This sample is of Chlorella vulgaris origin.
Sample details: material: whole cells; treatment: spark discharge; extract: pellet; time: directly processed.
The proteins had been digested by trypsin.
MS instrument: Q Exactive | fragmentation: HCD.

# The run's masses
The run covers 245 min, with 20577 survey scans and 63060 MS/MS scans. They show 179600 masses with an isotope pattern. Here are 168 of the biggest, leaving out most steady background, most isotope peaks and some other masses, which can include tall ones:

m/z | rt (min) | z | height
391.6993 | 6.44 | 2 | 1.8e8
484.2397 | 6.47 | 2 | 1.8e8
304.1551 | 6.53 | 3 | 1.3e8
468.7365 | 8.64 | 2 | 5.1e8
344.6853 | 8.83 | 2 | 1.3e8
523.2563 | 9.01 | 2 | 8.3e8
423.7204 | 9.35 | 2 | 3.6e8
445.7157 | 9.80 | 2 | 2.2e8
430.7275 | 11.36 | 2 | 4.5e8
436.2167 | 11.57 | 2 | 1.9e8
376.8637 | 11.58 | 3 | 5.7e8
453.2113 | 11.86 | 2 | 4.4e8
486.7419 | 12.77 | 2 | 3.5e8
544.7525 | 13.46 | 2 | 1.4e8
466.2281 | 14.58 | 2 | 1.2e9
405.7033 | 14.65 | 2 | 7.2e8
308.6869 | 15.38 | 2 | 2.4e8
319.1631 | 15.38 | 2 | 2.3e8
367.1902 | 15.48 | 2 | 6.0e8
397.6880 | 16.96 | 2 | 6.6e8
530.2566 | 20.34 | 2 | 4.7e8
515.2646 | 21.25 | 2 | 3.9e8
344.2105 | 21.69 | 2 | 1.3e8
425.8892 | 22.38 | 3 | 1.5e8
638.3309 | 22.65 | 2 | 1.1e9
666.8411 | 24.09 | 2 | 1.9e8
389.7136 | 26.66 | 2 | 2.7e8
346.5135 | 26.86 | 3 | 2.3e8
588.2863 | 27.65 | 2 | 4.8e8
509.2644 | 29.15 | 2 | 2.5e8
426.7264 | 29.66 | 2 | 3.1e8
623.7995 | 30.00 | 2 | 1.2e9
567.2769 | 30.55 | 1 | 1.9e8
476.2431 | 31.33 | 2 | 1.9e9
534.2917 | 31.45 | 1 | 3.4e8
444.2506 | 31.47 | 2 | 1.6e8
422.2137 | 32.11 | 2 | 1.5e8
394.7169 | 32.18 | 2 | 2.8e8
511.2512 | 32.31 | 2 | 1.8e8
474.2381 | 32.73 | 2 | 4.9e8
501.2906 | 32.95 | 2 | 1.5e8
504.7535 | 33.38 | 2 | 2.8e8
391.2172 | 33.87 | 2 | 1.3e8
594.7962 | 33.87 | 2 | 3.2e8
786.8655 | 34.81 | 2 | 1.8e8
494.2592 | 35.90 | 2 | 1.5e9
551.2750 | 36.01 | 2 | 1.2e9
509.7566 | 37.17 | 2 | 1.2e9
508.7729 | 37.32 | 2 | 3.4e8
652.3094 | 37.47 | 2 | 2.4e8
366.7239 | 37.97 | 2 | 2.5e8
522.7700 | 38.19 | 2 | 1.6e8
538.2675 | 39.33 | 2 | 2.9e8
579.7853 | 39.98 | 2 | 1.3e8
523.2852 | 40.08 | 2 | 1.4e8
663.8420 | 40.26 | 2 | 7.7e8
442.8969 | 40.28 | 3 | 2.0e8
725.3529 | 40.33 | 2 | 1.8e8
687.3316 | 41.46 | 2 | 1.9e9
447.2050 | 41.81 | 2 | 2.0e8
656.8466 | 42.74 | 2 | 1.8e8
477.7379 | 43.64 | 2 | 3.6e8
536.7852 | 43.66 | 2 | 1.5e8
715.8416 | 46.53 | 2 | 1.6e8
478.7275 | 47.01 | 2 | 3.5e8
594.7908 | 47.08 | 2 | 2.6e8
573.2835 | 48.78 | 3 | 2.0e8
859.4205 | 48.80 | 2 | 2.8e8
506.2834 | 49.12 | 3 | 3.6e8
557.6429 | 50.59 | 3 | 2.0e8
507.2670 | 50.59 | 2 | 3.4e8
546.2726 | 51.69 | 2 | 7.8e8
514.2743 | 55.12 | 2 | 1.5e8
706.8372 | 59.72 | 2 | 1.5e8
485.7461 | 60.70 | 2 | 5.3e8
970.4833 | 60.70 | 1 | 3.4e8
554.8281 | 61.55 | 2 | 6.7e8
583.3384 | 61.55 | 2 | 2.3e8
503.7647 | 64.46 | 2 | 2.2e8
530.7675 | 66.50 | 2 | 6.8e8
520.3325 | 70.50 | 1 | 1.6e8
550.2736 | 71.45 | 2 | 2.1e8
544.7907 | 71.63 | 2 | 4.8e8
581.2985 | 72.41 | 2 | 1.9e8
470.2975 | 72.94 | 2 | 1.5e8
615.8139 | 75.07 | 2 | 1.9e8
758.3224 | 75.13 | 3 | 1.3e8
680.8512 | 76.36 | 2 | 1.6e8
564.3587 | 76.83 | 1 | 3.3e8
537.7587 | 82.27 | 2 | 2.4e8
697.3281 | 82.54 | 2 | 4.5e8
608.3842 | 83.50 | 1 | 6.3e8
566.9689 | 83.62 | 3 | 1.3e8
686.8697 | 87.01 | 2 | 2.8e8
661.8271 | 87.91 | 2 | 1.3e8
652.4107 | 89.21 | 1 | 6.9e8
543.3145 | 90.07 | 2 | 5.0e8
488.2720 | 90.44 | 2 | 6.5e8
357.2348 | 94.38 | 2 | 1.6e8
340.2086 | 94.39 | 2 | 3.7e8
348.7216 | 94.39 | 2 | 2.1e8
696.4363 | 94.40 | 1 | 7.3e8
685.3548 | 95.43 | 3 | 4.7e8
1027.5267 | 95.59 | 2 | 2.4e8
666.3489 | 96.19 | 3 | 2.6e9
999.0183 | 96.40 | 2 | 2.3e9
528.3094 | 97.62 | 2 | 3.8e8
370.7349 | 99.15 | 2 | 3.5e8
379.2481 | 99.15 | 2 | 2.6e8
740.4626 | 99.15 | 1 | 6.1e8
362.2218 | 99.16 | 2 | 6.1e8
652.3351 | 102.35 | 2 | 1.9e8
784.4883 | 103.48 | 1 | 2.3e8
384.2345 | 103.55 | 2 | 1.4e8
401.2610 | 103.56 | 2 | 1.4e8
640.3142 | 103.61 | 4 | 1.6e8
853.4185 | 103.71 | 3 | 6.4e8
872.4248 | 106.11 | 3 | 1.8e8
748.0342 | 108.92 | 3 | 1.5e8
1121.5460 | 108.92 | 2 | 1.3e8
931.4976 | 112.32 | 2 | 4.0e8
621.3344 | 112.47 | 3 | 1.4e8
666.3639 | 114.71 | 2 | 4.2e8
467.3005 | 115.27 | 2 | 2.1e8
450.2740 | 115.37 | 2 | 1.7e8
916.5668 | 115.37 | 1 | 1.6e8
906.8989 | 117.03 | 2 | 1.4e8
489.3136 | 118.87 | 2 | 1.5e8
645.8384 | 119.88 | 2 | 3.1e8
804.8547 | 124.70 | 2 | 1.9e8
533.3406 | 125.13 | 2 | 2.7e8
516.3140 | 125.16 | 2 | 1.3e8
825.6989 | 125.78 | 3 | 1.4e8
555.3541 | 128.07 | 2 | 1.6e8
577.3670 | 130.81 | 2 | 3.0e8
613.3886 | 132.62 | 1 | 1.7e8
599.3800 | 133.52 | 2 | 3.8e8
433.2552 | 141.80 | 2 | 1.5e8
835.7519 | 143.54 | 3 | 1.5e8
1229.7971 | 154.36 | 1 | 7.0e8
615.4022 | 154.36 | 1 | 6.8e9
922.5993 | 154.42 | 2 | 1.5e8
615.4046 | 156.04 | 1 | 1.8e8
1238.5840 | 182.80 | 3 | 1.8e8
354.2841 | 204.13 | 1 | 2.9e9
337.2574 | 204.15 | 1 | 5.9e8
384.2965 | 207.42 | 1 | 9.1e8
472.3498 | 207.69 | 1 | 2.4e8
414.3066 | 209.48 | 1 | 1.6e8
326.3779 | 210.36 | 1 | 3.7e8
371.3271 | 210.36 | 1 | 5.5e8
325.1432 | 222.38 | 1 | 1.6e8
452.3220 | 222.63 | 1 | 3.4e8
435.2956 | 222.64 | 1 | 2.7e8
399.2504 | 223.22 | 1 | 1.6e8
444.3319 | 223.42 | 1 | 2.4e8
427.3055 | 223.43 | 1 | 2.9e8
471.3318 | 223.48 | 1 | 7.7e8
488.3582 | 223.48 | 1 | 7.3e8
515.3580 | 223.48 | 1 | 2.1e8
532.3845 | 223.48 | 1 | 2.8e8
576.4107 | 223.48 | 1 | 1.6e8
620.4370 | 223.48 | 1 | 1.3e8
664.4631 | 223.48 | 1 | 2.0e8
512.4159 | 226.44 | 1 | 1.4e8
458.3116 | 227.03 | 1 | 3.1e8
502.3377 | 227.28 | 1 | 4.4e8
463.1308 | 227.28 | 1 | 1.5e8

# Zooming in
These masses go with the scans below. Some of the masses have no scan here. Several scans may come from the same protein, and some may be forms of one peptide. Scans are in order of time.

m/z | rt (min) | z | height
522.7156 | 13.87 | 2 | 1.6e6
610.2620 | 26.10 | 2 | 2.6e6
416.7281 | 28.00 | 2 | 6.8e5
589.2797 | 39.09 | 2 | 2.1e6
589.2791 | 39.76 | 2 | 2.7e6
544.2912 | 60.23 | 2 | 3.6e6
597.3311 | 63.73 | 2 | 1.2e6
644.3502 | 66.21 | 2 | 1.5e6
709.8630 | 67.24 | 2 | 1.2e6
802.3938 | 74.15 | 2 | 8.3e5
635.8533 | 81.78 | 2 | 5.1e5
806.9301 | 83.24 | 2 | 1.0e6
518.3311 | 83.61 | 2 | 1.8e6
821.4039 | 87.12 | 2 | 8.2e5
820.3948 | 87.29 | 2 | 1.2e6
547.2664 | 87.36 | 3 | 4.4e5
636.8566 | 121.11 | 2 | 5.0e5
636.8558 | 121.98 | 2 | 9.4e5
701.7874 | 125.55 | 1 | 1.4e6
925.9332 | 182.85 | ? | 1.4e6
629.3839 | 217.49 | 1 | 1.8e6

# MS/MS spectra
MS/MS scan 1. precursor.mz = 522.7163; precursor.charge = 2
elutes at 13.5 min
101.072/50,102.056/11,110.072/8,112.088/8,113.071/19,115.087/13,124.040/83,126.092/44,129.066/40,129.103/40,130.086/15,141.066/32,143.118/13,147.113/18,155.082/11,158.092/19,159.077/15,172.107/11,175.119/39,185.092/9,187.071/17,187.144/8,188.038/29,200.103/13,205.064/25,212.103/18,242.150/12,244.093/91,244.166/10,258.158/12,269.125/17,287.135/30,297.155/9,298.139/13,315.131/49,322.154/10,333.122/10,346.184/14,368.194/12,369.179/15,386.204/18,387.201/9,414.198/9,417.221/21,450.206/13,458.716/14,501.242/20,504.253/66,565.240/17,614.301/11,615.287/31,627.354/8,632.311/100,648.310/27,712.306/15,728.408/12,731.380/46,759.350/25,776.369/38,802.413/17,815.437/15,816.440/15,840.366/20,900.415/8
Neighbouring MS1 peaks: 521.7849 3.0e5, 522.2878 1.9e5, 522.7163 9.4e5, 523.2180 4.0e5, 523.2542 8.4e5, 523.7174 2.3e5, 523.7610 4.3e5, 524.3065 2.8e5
Fragment annotation: [(175.12, "y1"), (322.15, "y2"), (565.24, "y4"), (712.31, "y5"), (840.37, "y6"), (205.06, "b2"), (333.12, "b3"), (158.09, "y1-NH3"), (258.16, "y2-CH4SO"), (387.20, "y3-CH4SO"), (501.24, "y4-CH4SO"), (648.31, "y5-CH4SO"), (776.37, "y6-CH4SO"), (141.07, "b2-CH4SO"), (269.13, "b3-CH4SO"), (101.07, "immonium Q"), (102.06, "immonium E"), (112.09, "immonium R-NH3")]
Sequence: GM(ox)QFNEM(ox)R (0.90)
From: Glutamine synthetase (D9Q98_003079, A0A9D4TUP9)
Likely co-fragmented peptide: AGDAVQSAGNR [z=2] - b2 129.07, b3 244.09, b4 315.13, y3 346.18, b5 414.20, y4 417.22, y5 504.25, y6 632.31, y7 731.38, y8 802.41

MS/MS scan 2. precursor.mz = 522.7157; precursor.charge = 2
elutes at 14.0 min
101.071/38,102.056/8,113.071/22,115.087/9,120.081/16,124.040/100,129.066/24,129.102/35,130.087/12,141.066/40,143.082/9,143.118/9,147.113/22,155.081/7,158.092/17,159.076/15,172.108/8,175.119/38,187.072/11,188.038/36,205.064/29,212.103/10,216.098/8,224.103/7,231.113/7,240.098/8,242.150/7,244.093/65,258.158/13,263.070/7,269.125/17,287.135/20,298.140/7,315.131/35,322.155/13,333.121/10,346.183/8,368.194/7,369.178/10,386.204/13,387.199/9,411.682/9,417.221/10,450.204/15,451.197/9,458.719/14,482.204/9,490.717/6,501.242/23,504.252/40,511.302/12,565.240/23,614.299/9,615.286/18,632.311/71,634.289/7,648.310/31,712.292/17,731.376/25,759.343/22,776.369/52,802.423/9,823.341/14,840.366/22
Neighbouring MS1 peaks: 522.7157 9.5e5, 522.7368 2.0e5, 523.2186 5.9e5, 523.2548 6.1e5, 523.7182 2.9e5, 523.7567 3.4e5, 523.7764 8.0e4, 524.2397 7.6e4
Same precursor as scan 1. The peaks in common include scan 1's b2, b3, y1, y2, y4 and y6.
Fragment annotation: [(175.12, "y1"), (322.16, "y2"), (451.20, "y3"), (565.24, "y4"), (840.37, "y6"), (205.06, "b2"), (333.12, "b3"), (158.09, "y1-NH3"), (258.16, "y2-CH4SO"), (387.20, "y3-CH4SO"), (501.24, "y4-CH4SO"), (648.31, "y5-CH4SO"), (776.37, "y6-CH4SO"), (823.34, "y6-NH3"), (411.68, "y6-H2O++"), (141.07, "b2-CH4SO"), (269.13, "b3-CH4SO"), (490.72, "precursor-CH4SO++"), (101.07, "immonium Q"), (102.06, "immonium E"), (120.08, "immonium F")]
Sequence: GM(ox)QFNEM(ox)R (0.99)
From: Glutamine synthetase (D9Q98_003079, A0A9D4TUP9)
Likely co-fragmented peptide: AGDAVQSAGNR [z=2] - b2 129.07, b3 244.09, b4 315.13, y3 346.18, y4 417.22, y5 504.25, y6 632.31, y7 731.38

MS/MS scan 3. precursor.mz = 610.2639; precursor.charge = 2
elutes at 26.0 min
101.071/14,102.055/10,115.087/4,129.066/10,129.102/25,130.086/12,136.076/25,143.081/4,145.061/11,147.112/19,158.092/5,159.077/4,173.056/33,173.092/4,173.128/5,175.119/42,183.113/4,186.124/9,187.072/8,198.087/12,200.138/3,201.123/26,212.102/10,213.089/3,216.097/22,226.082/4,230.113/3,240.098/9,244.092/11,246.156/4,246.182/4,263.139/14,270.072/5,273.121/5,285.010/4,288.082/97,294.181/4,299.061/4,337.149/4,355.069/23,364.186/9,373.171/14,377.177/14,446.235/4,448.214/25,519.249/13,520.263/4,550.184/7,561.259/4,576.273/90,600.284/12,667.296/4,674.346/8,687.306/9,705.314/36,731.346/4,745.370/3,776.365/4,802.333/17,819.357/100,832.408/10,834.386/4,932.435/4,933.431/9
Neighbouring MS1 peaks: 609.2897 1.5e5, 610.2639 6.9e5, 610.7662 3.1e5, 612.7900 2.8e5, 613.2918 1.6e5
Fragment annotation: [(175.12, "y1"), (377.18, "y3"), (448.21, "y4"), (519.25, "y5"), (576.27, "y6"), (705.31, "y7"), (819.36, "y8"), (932.44, "y9"), (173.06, "b2"), (288.08, "b3"), (158.09, "y1-NH3"), (273.12, "y2-NH3"), (687.31, "y7-H2O"), (802.33, "y8-NH3"), (270.07, "b3-H2O"), (145.06, "a2"), (101.07, "int GA-CO"), (115.09, "int AA-CO"), (129.07, "int GA"), (143.08, "int AA"), (159.08, "int AS"), (187.07, "int EG"), (212.10, "int AAS-H2O"), (216.10, "int NE-CO"), (226.08, "int NE-H2O"), (230.11, "int AAS"), (244.09, "int NE"), (102.06, "immonium E")]
Sequence: DGDINEGAASDR (0.99)
From: Crossover junction endonuclease MUS81-like HHH domain-containing protein (D9Q98_005442, A0A9D4TM90)

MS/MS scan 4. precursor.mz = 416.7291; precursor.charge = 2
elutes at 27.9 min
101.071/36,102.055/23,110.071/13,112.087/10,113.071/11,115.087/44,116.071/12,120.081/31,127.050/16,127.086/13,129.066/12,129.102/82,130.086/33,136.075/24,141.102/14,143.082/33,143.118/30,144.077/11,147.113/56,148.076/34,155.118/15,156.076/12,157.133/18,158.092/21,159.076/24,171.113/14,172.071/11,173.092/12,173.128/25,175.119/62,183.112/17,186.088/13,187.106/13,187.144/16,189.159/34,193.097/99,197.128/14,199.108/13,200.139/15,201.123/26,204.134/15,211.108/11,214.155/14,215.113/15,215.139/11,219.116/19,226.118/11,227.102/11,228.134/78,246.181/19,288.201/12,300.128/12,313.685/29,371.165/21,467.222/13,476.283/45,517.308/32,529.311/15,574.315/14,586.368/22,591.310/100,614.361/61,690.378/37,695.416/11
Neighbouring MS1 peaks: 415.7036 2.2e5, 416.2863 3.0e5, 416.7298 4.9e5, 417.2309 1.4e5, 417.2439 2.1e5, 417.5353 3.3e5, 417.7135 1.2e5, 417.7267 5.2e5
Fragment annotation: [(175.12, "y1"), (476.28, "y4"), (591.31, "y5"), (690.38, "y6"), (143.08, "b2"), (158.09, "y1-NH3"), (115.09, "a2"), (214.16, "a3"), (112.09, "immonium R-NH3")]
Sequence: AAVDSLTR (0.95)
From: 2,4-dienoyl-CoA reductase [(3E)-enoyl-CoA-producing] (D9Q98_009595, A0A9D4YSM5)

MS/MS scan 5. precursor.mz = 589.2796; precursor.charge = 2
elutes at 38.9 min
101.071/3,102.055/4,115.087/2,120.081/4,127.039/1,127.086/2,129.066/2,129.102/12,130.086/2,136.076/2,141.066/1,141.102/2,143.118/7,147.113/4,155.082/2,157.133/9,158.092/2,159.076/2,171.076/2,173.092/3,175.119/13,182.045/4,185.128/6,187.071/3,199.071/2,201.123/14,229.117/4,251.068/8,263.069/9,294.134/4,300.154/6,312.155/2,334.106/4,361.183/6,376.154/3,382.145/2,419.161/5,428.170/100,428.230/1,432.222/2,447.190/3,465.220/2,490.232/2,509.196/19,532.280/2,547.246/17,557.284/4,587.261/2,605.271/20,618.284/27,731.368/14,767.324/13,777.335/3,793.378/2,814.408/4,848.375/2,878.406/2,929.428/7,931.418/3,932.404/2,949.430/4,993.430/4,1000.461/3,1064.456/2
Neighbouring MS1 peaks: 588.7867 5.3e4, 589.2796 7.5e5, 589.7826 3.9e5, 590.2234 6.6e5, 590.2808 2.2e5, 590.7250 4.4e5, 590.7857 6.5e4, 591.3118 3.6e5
Fragment annotation: [(175.12, "y1"), (361.18, "y3"), (547.25, "y5"), (618.28, "y6"), (731.37, "y7"), (878.41, "y8"), (993.43, "y9"), (185.13, "b2"), (300.15, "b3"), (447.19, "b4"), (158.09, "y1-NH3"), (814.41, "y8-CH4SO"), (929.43, "y9-CH4SO"), (157.13, "a2"), (557.28, "precursor-CH4SO++"), (334.11, "int ADM(ox)"), (376.15, "int DM(ox)L"), (102.06, "immonium E")]
Sequence: LADM(ox)LAGEGER (0.99)
From: Crossover junction endonuclease MUS81-like HHH domain-containing protein (D9Q98_005442, A0A9D4TM90)

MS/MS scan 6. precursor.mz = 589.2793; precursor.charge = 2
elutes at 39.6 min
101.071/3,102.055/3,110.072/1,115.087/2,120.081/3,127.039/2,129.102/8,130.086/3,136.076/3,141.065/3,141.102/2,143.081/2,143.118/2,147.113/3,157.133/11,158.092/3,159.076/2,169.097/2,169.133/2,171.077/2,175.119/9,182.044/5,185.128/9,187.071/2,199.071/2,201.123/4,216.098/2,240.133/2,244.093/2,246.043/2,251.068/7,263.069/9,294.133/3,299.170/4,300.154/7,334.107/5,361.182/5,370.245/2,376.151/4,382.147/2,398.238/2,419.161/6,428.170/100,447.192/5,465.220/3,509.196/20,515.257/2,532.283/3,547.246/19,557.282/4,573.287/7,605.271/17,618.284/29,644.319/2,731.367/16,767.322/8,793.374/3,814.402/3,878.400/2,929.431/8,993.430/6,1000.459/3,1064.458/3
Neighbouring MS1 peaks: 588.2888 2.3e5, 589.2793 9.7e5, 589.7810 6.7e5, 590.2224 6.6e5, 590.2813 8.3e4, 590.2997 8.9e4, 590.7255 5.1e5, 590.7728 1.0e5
Same precursor as scan 5. Recurring here: scan 5's b4, y1, y3, y5, y6, y7, y8 and y9.
Fragment annotation: [(175.12, "y1"), (361.18, "y3"), (547.25, "y5"), (618.28, "y6"), (731.37, "y7"), (878.40, "y8"), (993.43, "y9"), (1064.46, "y10"), (185.13, "b2"), (300.15, "b3"), (447.19, "b4"), (158.09, "y1-NH3"), (814.40, "y8-CH4SO"), (929.43, "y9-CH4SO"), (157.13, "a2"), (557.28, "precursor-CH4SO++"), (244.09, "int GEG"), (334.11, "int ADM(ox)"), (376.15, "int DM(ox)L"), (102.06, "immonium E")]
Sequence: LADM(ox)LAGEGER (0.99)
From: Crossover junction endonuclease MUS81-like HHH domain-containing protein (D9Q98_005442, A0A9D4TM90)

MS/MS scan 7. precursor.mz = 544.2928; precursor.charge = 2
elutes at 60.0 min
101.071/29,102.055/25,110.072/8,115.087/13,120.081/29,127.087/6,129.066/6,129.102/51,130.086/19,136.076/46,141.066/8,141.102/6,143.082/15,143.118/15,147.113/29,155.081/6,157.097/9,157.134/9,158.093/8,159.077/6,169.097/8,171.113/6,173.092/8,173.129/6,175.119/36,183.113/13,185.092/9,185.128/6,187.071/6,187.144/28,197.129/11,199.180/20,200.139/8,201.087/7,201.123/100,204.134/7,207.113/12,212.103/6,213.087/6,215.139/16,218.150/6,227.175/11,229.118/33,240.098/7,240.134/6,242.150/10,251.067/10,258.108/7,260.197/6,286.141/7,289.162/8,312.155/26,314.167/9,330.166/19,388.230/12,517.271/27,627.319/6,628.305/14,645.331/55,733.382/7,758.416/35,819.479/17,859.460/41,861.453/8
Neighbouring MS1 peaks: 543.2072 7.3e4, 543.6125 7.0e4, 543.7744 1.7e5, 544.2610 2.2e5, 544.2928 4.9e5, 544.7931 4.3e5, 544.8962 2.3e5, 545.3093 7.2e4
Fragment annotation: [(175.12, "y1"), (289.16, "y2"), (388.23, "y3"), (517.27, "y4"), (645.33, "y5"), (758.42, "y6"), (859.46, "y7"), (229.12, "b2"), (330.17, "b3"), (158.09, "y1-NH3"), (627.32, "y5-H2O"), (628.31, "y5-NH3"), (314.17, "y5-H2O++"), (312.16, "b3-H2O"), (201.12, "a2"), (187.14, "int LT-CO"), (197.13, "int LT-H2O"), (215.14, "int LT"), (240.10, "int QE-H2O"), (242.15, "int LQ"), (258.11, "int QE"), (101.07, "immonium Q"), (102.06, "immonium E")]
Sequence: DLTLQEVNR (0.99)
From: Uncharacterized protein (D9Q98_002943, A0A9D4YZR0)

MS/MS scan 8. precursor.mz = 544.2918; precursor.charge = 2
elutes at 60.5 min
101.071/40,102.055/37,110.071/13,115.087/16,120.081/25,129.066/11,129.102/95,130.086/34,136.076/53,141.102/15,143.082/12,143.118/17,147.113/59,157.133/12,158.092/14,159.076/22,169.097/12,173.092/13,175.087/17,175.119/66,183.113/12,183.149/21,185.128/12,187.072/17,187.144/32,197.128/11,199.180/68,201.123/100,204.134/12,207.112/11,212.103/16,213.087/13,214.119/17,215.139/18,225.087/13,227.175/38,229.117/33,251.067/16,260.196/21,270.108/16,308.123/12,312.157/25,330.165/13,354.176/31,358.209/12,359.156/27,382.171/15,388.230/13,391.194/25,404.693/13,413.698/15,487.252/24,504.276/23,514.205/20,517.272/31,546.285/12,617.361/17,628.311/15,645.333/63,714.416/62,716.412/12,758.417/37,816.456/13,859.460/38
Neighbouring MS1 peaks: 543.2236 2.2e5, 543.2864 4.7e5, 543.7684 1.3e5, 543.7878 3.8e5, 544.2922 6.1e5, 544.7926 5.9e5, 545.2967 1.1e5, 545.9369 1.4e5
Same precursor as scan 7. The peaks in common include scan 7's b2, b3, y1, y3, y4, y5, y6 and y7.
Fragment annotation: [(175.12, "y1"), (388.23, "y3"), (517.27, "y4"), (645.33, "y5"), (758.42, "y6"), (859.46, "y7"), (229.12, "b2"), (330.17, "b3"), (158.09, "y1-NH3"), (628.31, "y5-NH3"), (312.16, "b3-H2O"), (201.12, "a2"), (101.07, "immonium Q"), (102.06, "immonium E")]
Sequence: DLTLQEVNR (0.99)
From: Uncharacterized protein (D9Q98_002943, A0A9D4YZR0)

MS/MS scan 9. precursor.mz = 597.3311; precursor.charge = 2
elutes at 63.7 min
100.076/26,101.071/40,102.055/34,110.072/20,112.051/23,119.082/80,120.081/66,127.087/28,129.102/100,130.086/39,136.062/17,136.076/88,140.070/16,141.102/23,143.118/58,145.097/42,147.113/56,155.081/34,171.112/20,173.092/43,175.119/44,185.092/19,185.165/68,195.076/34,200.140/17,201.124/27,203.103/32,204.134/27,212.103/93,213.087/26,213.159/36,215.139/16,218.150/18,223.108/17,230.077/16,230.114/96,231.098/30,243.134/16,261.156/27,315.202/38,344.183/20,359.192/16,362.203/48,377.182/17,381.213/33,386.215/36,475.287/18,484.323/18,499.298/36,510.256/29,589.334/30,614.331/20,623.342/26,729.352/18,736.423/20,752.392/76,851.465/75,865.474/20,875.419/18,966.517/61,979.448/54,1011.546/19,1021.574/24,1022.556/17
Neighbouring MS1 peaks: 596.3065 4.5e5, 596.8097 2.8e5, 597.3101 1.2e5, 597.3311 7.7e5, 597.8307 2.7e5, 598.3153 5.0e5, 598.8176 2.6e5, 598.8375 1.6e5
Fragment annotation: [(147.11, "y1"), (204.13, "y2"), (261.16, "y3"), (362.20, "y4"), (475.29, "y5"), (589.33, "y6"), (752.39, "y7"), (851.47, "y8"), (1021.57, "y10"), (173.09, "b2"), (230.11, "b3"), (129.10, "y1-H2O"), (130.09, "y1-NH3"), (155.08, "b2-H2O"), (212.10, "b3-H2O"), (145.10, "a2"), (377.18, "int VYN"), (136.08, "immonium Y")]
Sequence: ATGIVYNITGGK (0.99)
From: Uncharacterized protein (D9Q98_002943, A0A9D4YZR0)
Likely co-fragmented peptide: TQTELLEYAK [z=2] - y2 218.15, y3 381.21, y4 510.26, y5 623.34, y6 736.42, y8 966.52

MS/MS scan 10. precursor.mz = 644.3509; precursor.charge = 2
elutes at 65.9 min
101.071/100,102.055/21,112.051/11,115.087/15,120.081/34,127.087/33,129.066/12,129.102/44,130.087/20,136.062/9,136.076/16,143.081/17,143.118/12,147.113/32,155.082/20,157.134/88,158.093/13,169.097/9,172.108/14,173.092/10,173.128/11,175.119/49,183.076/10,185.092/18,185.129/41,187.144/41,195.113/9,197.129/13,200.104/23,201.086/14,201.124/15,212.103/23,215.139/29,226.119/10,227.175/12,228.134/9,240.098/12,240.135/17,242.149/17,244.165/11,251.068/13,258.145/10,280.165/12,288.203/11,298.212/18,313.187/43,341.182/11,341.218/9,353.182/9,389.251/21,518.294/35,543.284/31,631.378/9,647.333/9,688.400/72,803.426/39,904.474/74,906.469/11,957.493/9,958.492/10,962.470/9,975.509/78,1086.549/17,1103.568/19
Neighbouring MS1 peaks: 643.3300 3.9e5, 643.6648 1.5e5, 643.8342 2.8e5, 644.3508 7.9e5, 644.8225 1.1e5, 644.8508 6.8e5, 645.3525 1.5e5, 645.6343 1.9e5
Fragment annotation: [(175.12, "y1"), (288.20, "y2"), (389.25, "y3"), (518.29, "y4"), (631.38, "y5"), (688.40, "y6"), (803.43, "y7"), (904.47, "y8"), (975.51, "y9"), (1103.57, "y10"), (185.13, "b2"), (313.19, "b3"), (158.09, "y1-NH3"), (957.49, "y9-H2O"), (958.49, "y9-NH3"), (1086.55, "y10-NH3"), (543.28, "y10-H2O++"), (157.13, "a2"), (155.08, "int AT-H2O"), (172.11, "int QA-CO"), (173.09, "int AT"), (187.14, "int TL-CO"), (197.13, "int TL-H2O"), (200.10, "int QA"), (215.14, "int TL"), (242.15, "int LQ"), (101.07, "immonium Q"), (102.06, "immonium E")]
Sequence: ALQATDGIETLR (0.99)
From: Uncharacterized protein (D9Q98_002943, A0A9D4YZR0)

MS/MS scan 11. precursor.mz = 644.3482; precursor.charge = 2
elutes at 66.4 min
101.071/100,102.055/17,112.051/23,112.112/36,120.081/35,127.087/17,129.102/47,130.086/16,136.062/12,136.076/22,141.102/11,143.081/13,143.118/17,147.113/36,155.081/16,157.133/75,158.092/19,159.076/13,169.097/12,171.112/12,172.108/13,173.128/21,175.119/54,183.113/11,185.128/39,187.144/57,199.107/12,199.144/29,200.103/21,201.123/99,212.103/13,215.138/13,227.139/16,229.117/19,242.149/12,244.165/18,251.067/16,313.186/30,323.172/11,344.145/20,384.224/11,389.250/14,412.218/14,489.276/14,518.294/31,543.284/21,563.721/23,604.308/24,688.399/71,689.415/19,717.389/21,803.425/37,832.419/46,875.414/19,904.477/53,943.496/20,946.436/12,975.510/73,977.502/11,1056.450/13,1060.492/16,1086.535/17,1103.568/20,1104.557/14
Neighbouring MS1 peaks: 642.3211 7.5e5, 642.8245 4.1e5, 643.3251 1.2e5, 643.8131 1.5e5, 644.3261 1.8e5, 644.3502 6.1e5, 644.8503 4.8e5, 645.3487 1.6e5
The same precursor as scan 10. The peaks in common include scan 10's y1, y3, y4, y6, y7, y8, y9 and y10.
Fragment annotation: [(175.12, "y1"), (389.25, "y3"), (518.29, "y4"), (688.40, "y6"), (803.43, "y7"), (904.48, "y8"), (975.51, "y9"), (1103.57, "y10"), (185.13, "b2"), (313.19, "b3"), (384.22, "b4"), (158.09, "y1-NH3"), (1086.54, "y10-NH3"), (543.28, "y10-H2O++"), (157.13, "a2"), (101.07, "immonium Q"), (102.06, "immonium E")]
Sequence: ALQATDGIETLR (0.99)
From: Uncharacterized protein (D9Q98_002943, A0A9D4YZR0)

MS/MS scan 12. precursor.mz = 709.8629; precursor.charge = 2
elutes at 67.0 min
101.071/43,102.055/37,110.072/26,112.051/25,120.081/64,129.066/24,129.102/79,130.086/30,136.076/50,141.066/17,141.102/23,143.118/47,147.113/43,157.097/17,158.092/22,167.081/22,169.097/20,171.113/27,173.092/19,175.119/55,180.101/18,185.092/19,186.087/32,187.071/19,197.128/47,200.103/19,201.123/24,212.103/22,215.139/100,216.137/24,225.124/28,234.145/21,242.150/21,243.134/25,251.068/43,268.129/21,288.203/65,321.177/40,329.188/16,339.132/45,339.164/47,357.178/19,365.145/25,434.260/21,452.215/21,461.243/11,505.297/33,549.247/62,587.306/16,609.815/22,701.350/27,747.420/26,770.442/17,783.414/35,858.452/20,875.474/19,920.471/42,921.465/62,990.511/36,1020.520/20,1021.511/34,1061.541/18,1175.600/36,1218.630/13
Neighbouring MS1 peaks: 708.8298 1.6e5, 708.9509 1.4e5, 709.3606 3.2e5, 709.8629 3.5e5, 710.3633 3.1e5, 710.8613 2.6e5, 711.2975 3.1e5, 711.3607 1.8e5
Fragment annotation: [(147.11, "y1"), (234.15, "y2"), (321.18, "y3"), (434.26, "y4"), (505.30, "y5"), (747.42, "y7"), (875.47, "y8"), (990.51, "y9"), (1061.54, "y10"), (1175.60, "y11"), (243.13, "b2"), (357.18, "b3"), (129.10, "y1-H2O"), (130.09, "y1-NH3"), (216.14, "y2-H2O"), (858.45, "y8-NH3"), (225.12, "b2-H2O"), (339.16, "b3-H2O"), (102.06, "a1"), (215.14, "a2"), (329.19, "a3"), (101.07, "immonium Q")]
Sequence: ELNADQELALSSK at M+1 (0.99)
From: Uncharacterized protein (D9Q98_000325, A0A9D4TYV2)

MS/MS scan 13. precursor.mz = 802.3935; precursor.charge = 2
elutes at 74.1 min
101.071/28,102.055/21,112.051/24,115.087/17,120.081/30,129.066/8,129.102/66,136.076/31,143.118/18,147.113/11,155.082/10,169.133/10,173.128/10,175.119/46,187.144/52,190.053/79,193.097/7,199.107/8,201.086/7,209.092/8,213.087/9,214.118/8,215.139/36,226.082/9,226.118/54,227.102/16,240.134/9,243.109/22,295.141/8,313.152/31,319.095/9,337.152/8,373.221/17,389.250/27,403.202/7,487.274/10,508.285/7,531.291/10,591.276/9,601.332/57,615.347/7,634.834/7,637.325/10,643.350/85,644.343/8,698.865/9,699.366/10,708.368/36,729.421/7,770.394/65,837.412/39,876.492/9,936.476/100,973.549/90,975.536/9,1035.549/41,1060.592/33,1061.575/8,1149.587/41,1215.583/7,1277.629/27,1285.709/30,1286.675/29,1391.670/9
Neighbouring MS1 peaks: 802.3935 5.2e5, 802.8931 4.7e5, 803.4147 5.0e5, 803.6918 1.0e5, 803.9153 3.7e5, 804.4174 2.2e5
Fragment annotation: [(175.12, "y1"), (389.25, "y3"), (601.33, "y5"), (729.42, "y6"), (876.49, "y7"), (973.55, "y8"), (487.27, "y8++"), (1060.59, "y9"), (1285.71, "y11"), (643.35, "y11++"), (190.05, "b1"), (319.10, "b2"), (634.83, "y11-NH3++"), (698.87, "y12-H2O++"), (699.37, "y12-NH3++"), (770.39, "precursor-CH4SO++"), (295.14, "int PQS-H2O"), (313.15, "int PQS"), (373.22, "int PFK"), (101.07, "immonium Q"), (102.06, "immonium E"), (120.08, "immonium F")]
Sequence: (ac)-M(ox)EPQSPFKPDTLR (0.99)
From: 2,4-dienoyl-CoA reductase [(3E)-enoyl-CoA-producing] (D9Q98_009595, A0A9D4YSM5)

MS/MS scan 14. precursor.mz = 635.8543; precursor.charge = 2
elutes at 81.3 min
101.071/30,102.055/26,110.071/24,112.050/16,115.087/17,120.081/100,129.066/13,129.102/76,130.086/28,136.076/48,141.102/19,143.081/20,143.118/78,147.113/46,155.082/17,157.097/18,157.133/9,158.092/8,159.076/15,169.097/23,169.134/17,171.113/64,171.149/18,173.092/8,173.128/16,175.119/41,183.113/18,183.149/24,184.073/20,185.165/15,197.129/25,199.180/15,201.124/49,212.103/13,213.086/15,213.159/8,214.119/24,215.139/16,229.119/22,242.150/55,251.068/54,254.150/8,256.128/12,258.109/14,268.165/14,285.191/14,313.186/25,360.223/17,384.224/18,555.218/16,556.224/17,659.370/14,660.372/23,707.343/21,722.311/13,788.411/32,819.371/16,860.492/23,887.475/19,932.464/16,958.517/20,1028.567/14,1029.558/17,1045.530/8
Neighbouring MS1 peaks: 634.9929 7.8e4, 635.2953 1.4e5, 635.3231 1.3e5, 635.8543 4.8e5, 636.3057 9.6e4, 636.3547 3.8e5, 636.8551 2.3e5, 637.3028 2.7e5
Fragment annotation: [(147.11, "y1"), (360.22, "y4"), (659.37, "y7"), (788.41, "y8"), (887.48, "y9"), (958.52, "y10"), (1029.56, "y11"), (171.11, "b2"), (242.15, "b3"), (313.19, "b4"), (384.22, "b5"), (129.10, "y1-H2O"), (130.09, "y1-NH3"), (201.12, "y2-NH3"), (143.12, "a2"), (285.19, "a4"), (214.12, "int AAA"), (102.06, "immonium E")]
Sequence: AVAAAVEEAVAAAK (0.99)
From: Uncharacterized protein (D9Q98_000325, A0A9D4TYV2)

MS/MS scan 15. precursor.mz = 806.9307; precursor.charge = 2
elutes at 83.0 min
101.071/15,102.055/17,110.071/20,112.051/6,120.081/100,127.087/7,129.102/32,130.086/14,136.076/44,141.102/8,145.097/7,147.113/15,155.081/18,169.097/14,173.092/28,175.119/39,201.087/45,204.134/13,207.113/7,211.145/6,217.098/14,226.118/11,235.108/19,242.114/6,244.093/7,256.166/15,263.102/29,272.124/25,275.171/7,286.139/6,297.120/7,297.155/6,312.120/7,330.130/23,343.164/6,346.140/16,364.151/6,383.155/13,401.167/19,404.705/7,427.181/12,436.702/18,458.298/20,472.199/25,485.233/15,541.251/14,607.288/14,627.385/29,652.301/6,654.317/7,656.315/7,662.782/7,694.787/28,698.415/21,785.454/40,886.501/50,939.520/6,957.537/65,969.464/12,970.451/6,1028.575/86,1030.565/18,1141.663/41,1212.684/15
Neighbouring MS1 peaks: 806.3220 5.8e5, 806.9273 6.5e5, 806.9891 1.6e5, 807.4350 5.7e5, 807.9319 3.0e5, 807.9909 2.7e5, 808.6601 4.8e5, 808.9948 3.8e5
Fragment annotation: [(175.12, "y1"), (627.39, "y5"), (698.42, "y6"), (785.45, "y7"), (886.50, "y8"), (957.54, "y9"), (1028.58, "y10"), (1141.66, "y11"), (1212.68, "y12"), (201.09, "b2"), (330.13, "b3"), (401.17, "b4"), (472.20, "b5"), (939.52, "y9-H2O"), (312.12, "b3-H2O"), (383.16, "b4-H2O"), (173.09, "a2"), (141.10, "int AP-CO"), (169.10, "int AP"), (211.15, "int PL"), (256.17, "int AAL"), (272.12, "int EAA"), (102.06, "immonium E")]
Sequence: AEEAALAATSAPLIER (0.99)
From: Uncharacterized protein (D9Q98_002943, A0A9D4YZR0)

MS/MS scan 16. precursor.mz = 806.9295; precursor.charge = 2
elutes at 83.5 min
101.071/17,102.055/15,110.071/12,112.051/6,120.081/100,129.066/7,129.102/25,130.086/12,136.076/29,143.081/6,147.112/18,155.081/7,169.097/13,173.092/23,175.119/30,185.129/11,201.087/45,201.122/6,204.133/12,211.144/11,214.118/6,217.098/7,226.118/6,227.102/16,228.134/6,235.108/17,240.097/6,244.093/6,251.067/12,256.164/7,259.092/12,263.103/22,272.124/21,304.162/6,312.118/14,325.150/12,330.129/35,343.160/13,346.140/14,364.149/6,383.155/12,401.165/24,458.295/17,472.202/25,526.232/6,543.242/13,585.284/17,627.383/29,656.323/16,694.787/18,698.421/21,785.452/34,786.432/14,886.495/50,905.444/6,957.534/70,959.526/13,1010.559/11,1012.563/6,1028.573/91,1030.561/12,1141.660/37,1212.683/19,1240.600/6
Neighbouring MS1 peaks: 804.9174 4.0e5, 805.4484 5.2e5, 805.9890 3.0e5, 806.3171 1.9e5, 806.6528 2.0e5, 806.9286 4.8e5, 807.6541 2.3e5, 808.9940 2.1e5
The same precursor as scan 15. The peaks in common include scan 15's y5, y6, y7, y8, y9, y10, y11 and y12.
Fragment annotation: [(175.12, "y1"), (304.16, "y2"), (627.38, "y5"), (698.42, "y6"), (785.45, "y7"), (886.50, "y8"), (957.53, "y9"), (1028.57, "y10"), (1141.66, "y11"), (1212.68, "y12"), (201.09, "b2"), (330.13, "b3"), (401.17, "b4"), (472.20, "b5"), (585.28, "b6"), (656.32, "b7"), (1010.56, "y10-H2O"), (312.12, "b3-H2O"), (383.16, "b4-H2O"), (173.09, "a2"), (143.08, "int AA"), (169.10, "int AP"), (185.13, "int AL"), (211.14, "int PL"), (256.16, "int AAL"), (259.09, "int EE"), (272.12, "int EAA"), (102.06, "immonium E")]
Sequence: AEEAALAATSAPLIER (0.99)
From: Uncharacterized protein (D9Q98_002943, A0A9D4YZR0)

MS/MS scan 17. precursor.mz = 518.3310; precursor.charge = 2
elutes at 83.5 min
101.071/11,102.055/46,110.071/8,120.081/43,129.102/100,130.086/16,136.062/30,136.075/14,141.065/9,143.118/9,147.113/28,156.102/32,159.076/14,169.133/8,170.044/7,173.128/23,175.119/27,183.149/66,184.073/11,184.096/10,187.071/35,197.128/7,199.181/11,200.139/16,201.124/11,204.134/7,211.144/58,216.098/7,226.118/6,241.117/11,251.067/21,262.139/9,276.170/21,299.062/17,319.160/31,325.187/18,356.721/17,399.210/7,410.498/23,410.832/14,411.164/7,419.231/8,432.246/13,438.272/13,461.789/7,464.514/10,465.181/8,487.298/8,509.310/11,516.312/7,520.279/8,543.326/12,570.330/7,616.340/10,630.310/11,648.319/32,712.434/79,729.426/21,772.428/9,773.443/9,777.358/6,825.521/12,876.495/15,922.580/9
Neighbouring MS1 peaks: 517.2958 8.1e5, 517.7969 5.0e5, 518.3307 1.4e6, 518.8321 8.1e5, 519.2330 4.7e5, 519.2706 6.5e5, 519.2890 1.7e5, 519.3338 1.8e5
Fragment annotation: [(147.11, "y1"), (204.13, "y2"), (516.31, "y5"), (712.43, "y7"), (356.72, "y7++"), (825.52, "y8"), (461.79, "y9++"), (211.14, "b2"), (129.10, "y1-H2O"), (130.09, "y1-NH3"), (183.15, "a2"), (325.19, "int PVQ"), (438.27, "int LPVQ"), (509.31, "int PVQLA"), (101.07, "immonium Q")]
Sequence: IPLPVQLAGK (0.99)
From: Glutamine synthetase (D9Q98_003079, A0A9D4TUP9)

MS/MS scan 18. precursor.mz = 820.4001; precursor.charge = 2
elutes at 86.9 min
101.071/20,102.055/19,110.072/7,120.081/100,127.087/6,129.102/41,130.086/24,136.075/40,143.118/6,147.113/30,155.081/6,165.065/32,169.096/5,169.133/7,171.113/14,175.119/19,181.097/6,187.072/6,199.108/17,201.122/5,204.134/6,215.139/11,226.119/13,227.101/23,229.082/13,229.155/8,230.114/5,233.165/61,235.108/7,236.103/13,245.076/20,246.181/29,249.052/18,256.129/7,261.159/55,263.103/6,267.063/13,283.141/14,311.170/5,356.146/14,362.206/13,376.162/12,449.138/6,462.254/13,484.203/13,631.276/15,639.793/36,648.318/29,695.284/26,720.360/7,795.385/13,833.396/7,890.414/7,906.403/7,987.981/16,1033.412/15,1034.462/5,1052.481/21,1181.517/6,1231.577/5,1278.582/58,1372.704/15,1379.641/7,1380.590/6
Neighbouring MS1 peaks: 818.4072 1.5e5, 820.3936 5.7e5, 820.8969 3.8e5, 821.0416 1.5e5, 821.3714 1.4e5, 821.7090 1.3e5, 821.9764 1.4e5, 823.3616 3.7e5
Fragment annotation: [(147.11, "y1"), (246.18, "y2"), (462.25, "y4"), (648.32, "y6"), (795.39, "y7"), (1052.48, "y9"), (1181.52, "y10"), (1278.58, "y11"), (639.79, "y11++"), (1379.64, "y12"), (261.16, "b2"), (362.21, "b3"), (129.10, "y1-H2O"), (130.09, "y1-NH3"), (229.16, "y2-NH3"), (631.28, "y11-NH3++"), (233.17, "a2"), (171.11, "int TP-CO"), (181.10, "int TP-H2O"), (187.07, "int GE"), (199.11, "int TP"), (215.14, "int LT"), (227.10, "int PE"), (356.15, "int PEE"), (484.20, "int PEEQ"), (101.07, "immonium Q"), (102.06, "immonium E"), (120.08, "immonium F")]
Sequence: FLTPEEQFGETDVK (0.90)
From: Crossover junction endonuclease MUS81-like HHH domain-containing protein (D9Q98_005442, A0A9D4TM90)

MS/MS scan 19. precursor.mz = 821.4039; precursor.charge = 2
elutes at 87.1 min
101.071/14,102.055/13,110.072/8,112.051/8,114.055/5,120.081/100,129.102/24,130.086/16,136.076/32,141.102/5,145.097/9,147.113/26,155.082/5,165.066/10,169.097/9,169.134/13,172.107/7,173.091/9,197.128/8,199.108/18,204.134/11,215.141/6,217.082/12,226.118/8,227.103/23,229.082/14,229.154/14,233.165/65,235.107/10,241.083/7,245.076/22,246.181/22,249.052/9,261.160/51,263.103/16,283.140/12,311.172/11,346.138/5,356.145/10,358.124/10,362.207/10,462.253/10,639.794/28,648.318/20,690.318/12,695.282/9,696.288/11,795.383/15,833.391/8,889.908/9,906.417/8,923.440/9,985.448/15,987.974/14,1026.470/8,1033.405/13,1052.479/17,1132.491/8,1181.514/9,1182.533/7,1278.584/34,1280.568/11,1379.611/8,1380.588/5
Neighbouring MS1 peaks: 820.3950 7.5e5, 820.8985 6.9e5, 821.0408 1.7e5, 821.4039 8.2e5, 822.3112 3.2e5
Fragment annotation: [(147.11, "y1"), (246.18, "y2"), (462.25, "y4"), (648.32, "y6"), (795.38, "y7"), (923.44, "y8"), (1052.48, "y9"), (1181.51, "y10"), (1278.58, "y11"), (639.79, "y11++"), (1379.61, "y12"), (690.32, "y12++"), (261.16, "b2"), (362.21, "b3"), (129.10, "y1-H2O"), (130.09, "y1-NH3"), (229.15, "y2-NH3"), (906.42, "y8-NH3"), (233.17, "a2"), (199.11, "int TP"), (217.08, "int TD"), (227.10, "int PE"), (356.15, "int PEE"), (101.07, "immonium Q"), (102.06, "immonium E"), (120.08, "immonium F")]
Sequence: FLTPEEQFGETDVK at M+2 (0.90)
From: Crossover junction endonuclease MUS81-like HHH domain-containing protein (D9Q98_005442, A0A9D4TM90)

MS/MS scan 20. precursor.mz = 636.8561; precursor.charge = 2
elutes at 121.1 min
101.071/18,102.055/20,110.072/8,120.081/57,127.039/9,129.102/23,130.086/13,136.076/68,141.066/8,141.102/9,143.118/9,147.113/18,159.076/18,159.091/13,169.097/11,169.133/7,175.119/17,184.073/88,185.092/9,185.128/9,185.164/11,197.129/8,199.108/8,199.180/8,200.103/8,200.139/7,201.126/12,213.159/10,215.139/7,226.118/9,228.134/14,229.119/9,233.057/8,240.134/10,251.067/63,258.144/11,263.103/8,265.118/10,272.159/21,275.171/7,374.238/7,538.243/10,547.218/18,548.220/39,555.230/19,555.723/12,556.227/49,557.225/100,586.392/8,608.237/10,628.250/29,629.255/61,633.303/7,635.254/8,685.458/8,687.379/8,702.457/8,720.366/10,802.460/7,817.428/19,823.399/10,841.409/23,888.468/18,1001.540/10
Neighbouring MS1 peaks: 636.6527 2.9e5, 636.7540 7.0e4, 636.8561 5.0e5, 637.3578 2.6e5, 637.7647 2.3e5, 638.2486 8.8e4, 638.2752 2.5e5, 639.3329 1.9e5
Fragment annotation: [(147.11, "y1"), (633.30, "y5"), (817.43, "y7"), (888.47, "y8"), (1001.54, "y9"), (159.08, "b2"), (272.16, "b3"), (129.10, "y1-H2O"), (130.09, "y1-NH3"), (258.14, "y2-H2O"), (141.07, "b2-H2O"), (102.06, "immonium E")]
Sequence: TGLLAAIDELEK (0.90)
From: Uncharacterized protein (D9Q98_000325, A0A9D4TYV2)

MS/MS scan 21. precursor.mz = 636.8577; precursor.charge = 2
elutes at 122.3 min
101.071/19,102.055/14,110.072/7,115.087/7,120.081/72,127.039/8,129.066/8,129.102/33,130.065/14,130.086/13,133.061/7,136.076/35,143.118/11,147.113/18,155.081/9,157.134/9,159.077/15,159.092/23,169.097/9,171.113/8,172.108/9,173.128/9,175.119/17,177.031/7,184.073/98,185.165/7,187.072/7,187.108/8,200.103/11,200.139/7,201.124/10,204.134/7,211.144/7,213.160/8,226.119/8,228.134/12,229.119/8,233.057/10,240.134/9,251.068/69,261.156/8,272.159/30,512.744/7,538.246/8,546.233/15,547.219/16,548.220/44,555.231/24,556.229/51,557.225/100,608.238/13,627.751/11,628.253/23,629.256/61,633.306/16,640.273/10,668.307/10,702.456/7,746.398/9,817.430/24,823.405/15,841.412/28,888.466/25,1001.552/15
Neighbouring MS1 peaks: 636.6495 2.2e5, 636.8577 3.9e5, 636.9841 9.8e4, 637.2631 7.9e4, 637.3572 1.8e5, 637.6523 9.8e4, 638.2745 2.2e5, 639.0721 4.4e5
The same precursor as scan 20. The peaks in common include that scan's b2, b3, y1, y5, y7, y8 and y9.
Fragment annotation: [(147.11, "y1"), (633.31, "y5"), (746.40, "y6"), (817.43, "y7"), (888.47, "y8"), (1001.55, "y9"), (159.08, "b2"), (272.16, "b3"), (129.10, "y1-H2O"), (130.09, "y1-NH3"), (102.06, "immonium E")]
Sequence: TGLLAAIDELEK (0.90)
From: Uncharacterized protein (D9Q98_000325, A0A9D4TYV2)

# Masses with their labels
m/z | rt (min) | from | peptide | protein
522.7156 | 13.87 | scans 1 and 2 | GM(ox)QFNEM(ox)R | Glutamine synthetase (A0A9D4TUP9)
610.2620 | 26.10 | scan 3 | DGDINEGAASDR | Crossover junction endonuclease MUS81-like HHH domain-containing protein (A0A9D4TM90)
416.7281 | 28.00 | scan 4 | AAVDSLTR | 2,4-dienoyl-CoA reductase [(3E)-enoyl-CoA-producing] (A0A9D4YSM5)
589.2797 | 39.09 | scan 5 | LADM(ox)LAGEGER | Crossover junction endonuclease MUS81-like HHH domain-containing protein (A0A9D4TM90)
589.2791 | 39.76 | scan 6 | LADM(ox)LAGEGER | Crossover junction endonuclease MUS81-like HHH domain-containing protein (A0A9D4TM90)
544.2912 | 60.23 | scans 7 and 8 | DLTLQEVNR | Uncharacterized protein (A0A9D4YZR0)
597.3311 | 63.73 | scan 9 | ATGIVYNITGGK | Uncharacterized protein (A0A9D4YZR0)
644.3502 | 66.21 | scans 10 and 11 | ALQATDGIETLR | Uncharacterized protein (A0A9D4YZR0)
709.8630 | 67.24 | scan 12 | ELNADQELALSSK at M+1 | Uncharacterized protein (A0A9D4TYV2)
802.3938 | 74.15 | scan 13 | (ac)-M(ox)EPQSPFKPDTLR | 2,4-dienoyl-CoA reductase [(3E)-enoyl-CoA-producing] (A0A9D4YSM5)
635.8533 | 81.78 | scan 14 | AVAAAVEEAVAAAK | Uncharacterized protein (A0A9D4TYV2)
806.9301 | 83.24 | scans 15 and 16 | AEEAALAATSAPLIER | Uncharacterized protein (A0A9D4YZR0)
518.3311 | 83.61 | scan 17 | IPLPVQLAGK | Glutamine synthetase (A0A9D4TUP9)
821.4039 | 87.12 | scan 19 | FLTPEEQFGETDVK at M+2 | Crossover junction endonuclease MUS81-like HHH domain-containing protein (A0A9D4TM90)
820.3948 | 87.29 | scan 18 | FLTPEEQFGETDVK | Crossover junction endonuclease MUS81-like HHH domain-containing protein (A0A9D4TM90)
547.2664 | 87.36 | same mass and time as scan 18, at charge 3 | FLTPEEQFGETDVK | Crossover junction endonuclease MUS81-like HHH domain-containing protein (A0A9D4TM90)
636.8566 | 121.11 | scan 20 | TGLLAAIDELEK | Uncharacterized protein (A0A9D4TYV2)
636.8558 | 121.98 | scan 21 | TGLLAAIDELEK | Uncharacterized protein (A0A9D4TYV2)
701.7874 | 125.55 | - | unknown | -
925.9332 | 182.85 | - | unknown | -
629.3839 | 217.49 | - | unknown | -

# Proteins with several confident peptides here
- Scans 1, 2 and 17: 2 peptides of Glutamine synthetase (D9Q98_003079, A0A9D4TUP9). These scans cover residues 56-63 and 347-356 of its 383 residues.
- Scans 3, 5, 6, 18 and 19: 3 peptides of Crossover junction endonuclease MUS81-like HHH domain-containing protein (D9Q98_005442, A0A9D4TM90). These scans cover residues 267-278, 288-301 and 323-333 of its 409 residues.
- Scans 4 and 13: 2 peptides of 2,4-dienoyl-CoA reductase [(3E)-enoyl-CoA-producing] (D9Q98_009595, A0A9D4YSM5). These scans cover residues 1-13 and 168-175 of its 301 residues.
- Scans 7, 8, 9, 10, 11, 15 and 16: 4 peptides of Uncharacterized protein (D9Q98_002943, A0A9D4YZR0). These scans cover residues 202-213, 295-310 and 315-335 of its 425 residues.
- Scans 12, 14, 20 and 21: 3 peptides of Uncharacterized protein (D9Q98_000325, A0A9D4TYV2). These scans cover residues 53-77 and 148-161 of its 626 residues.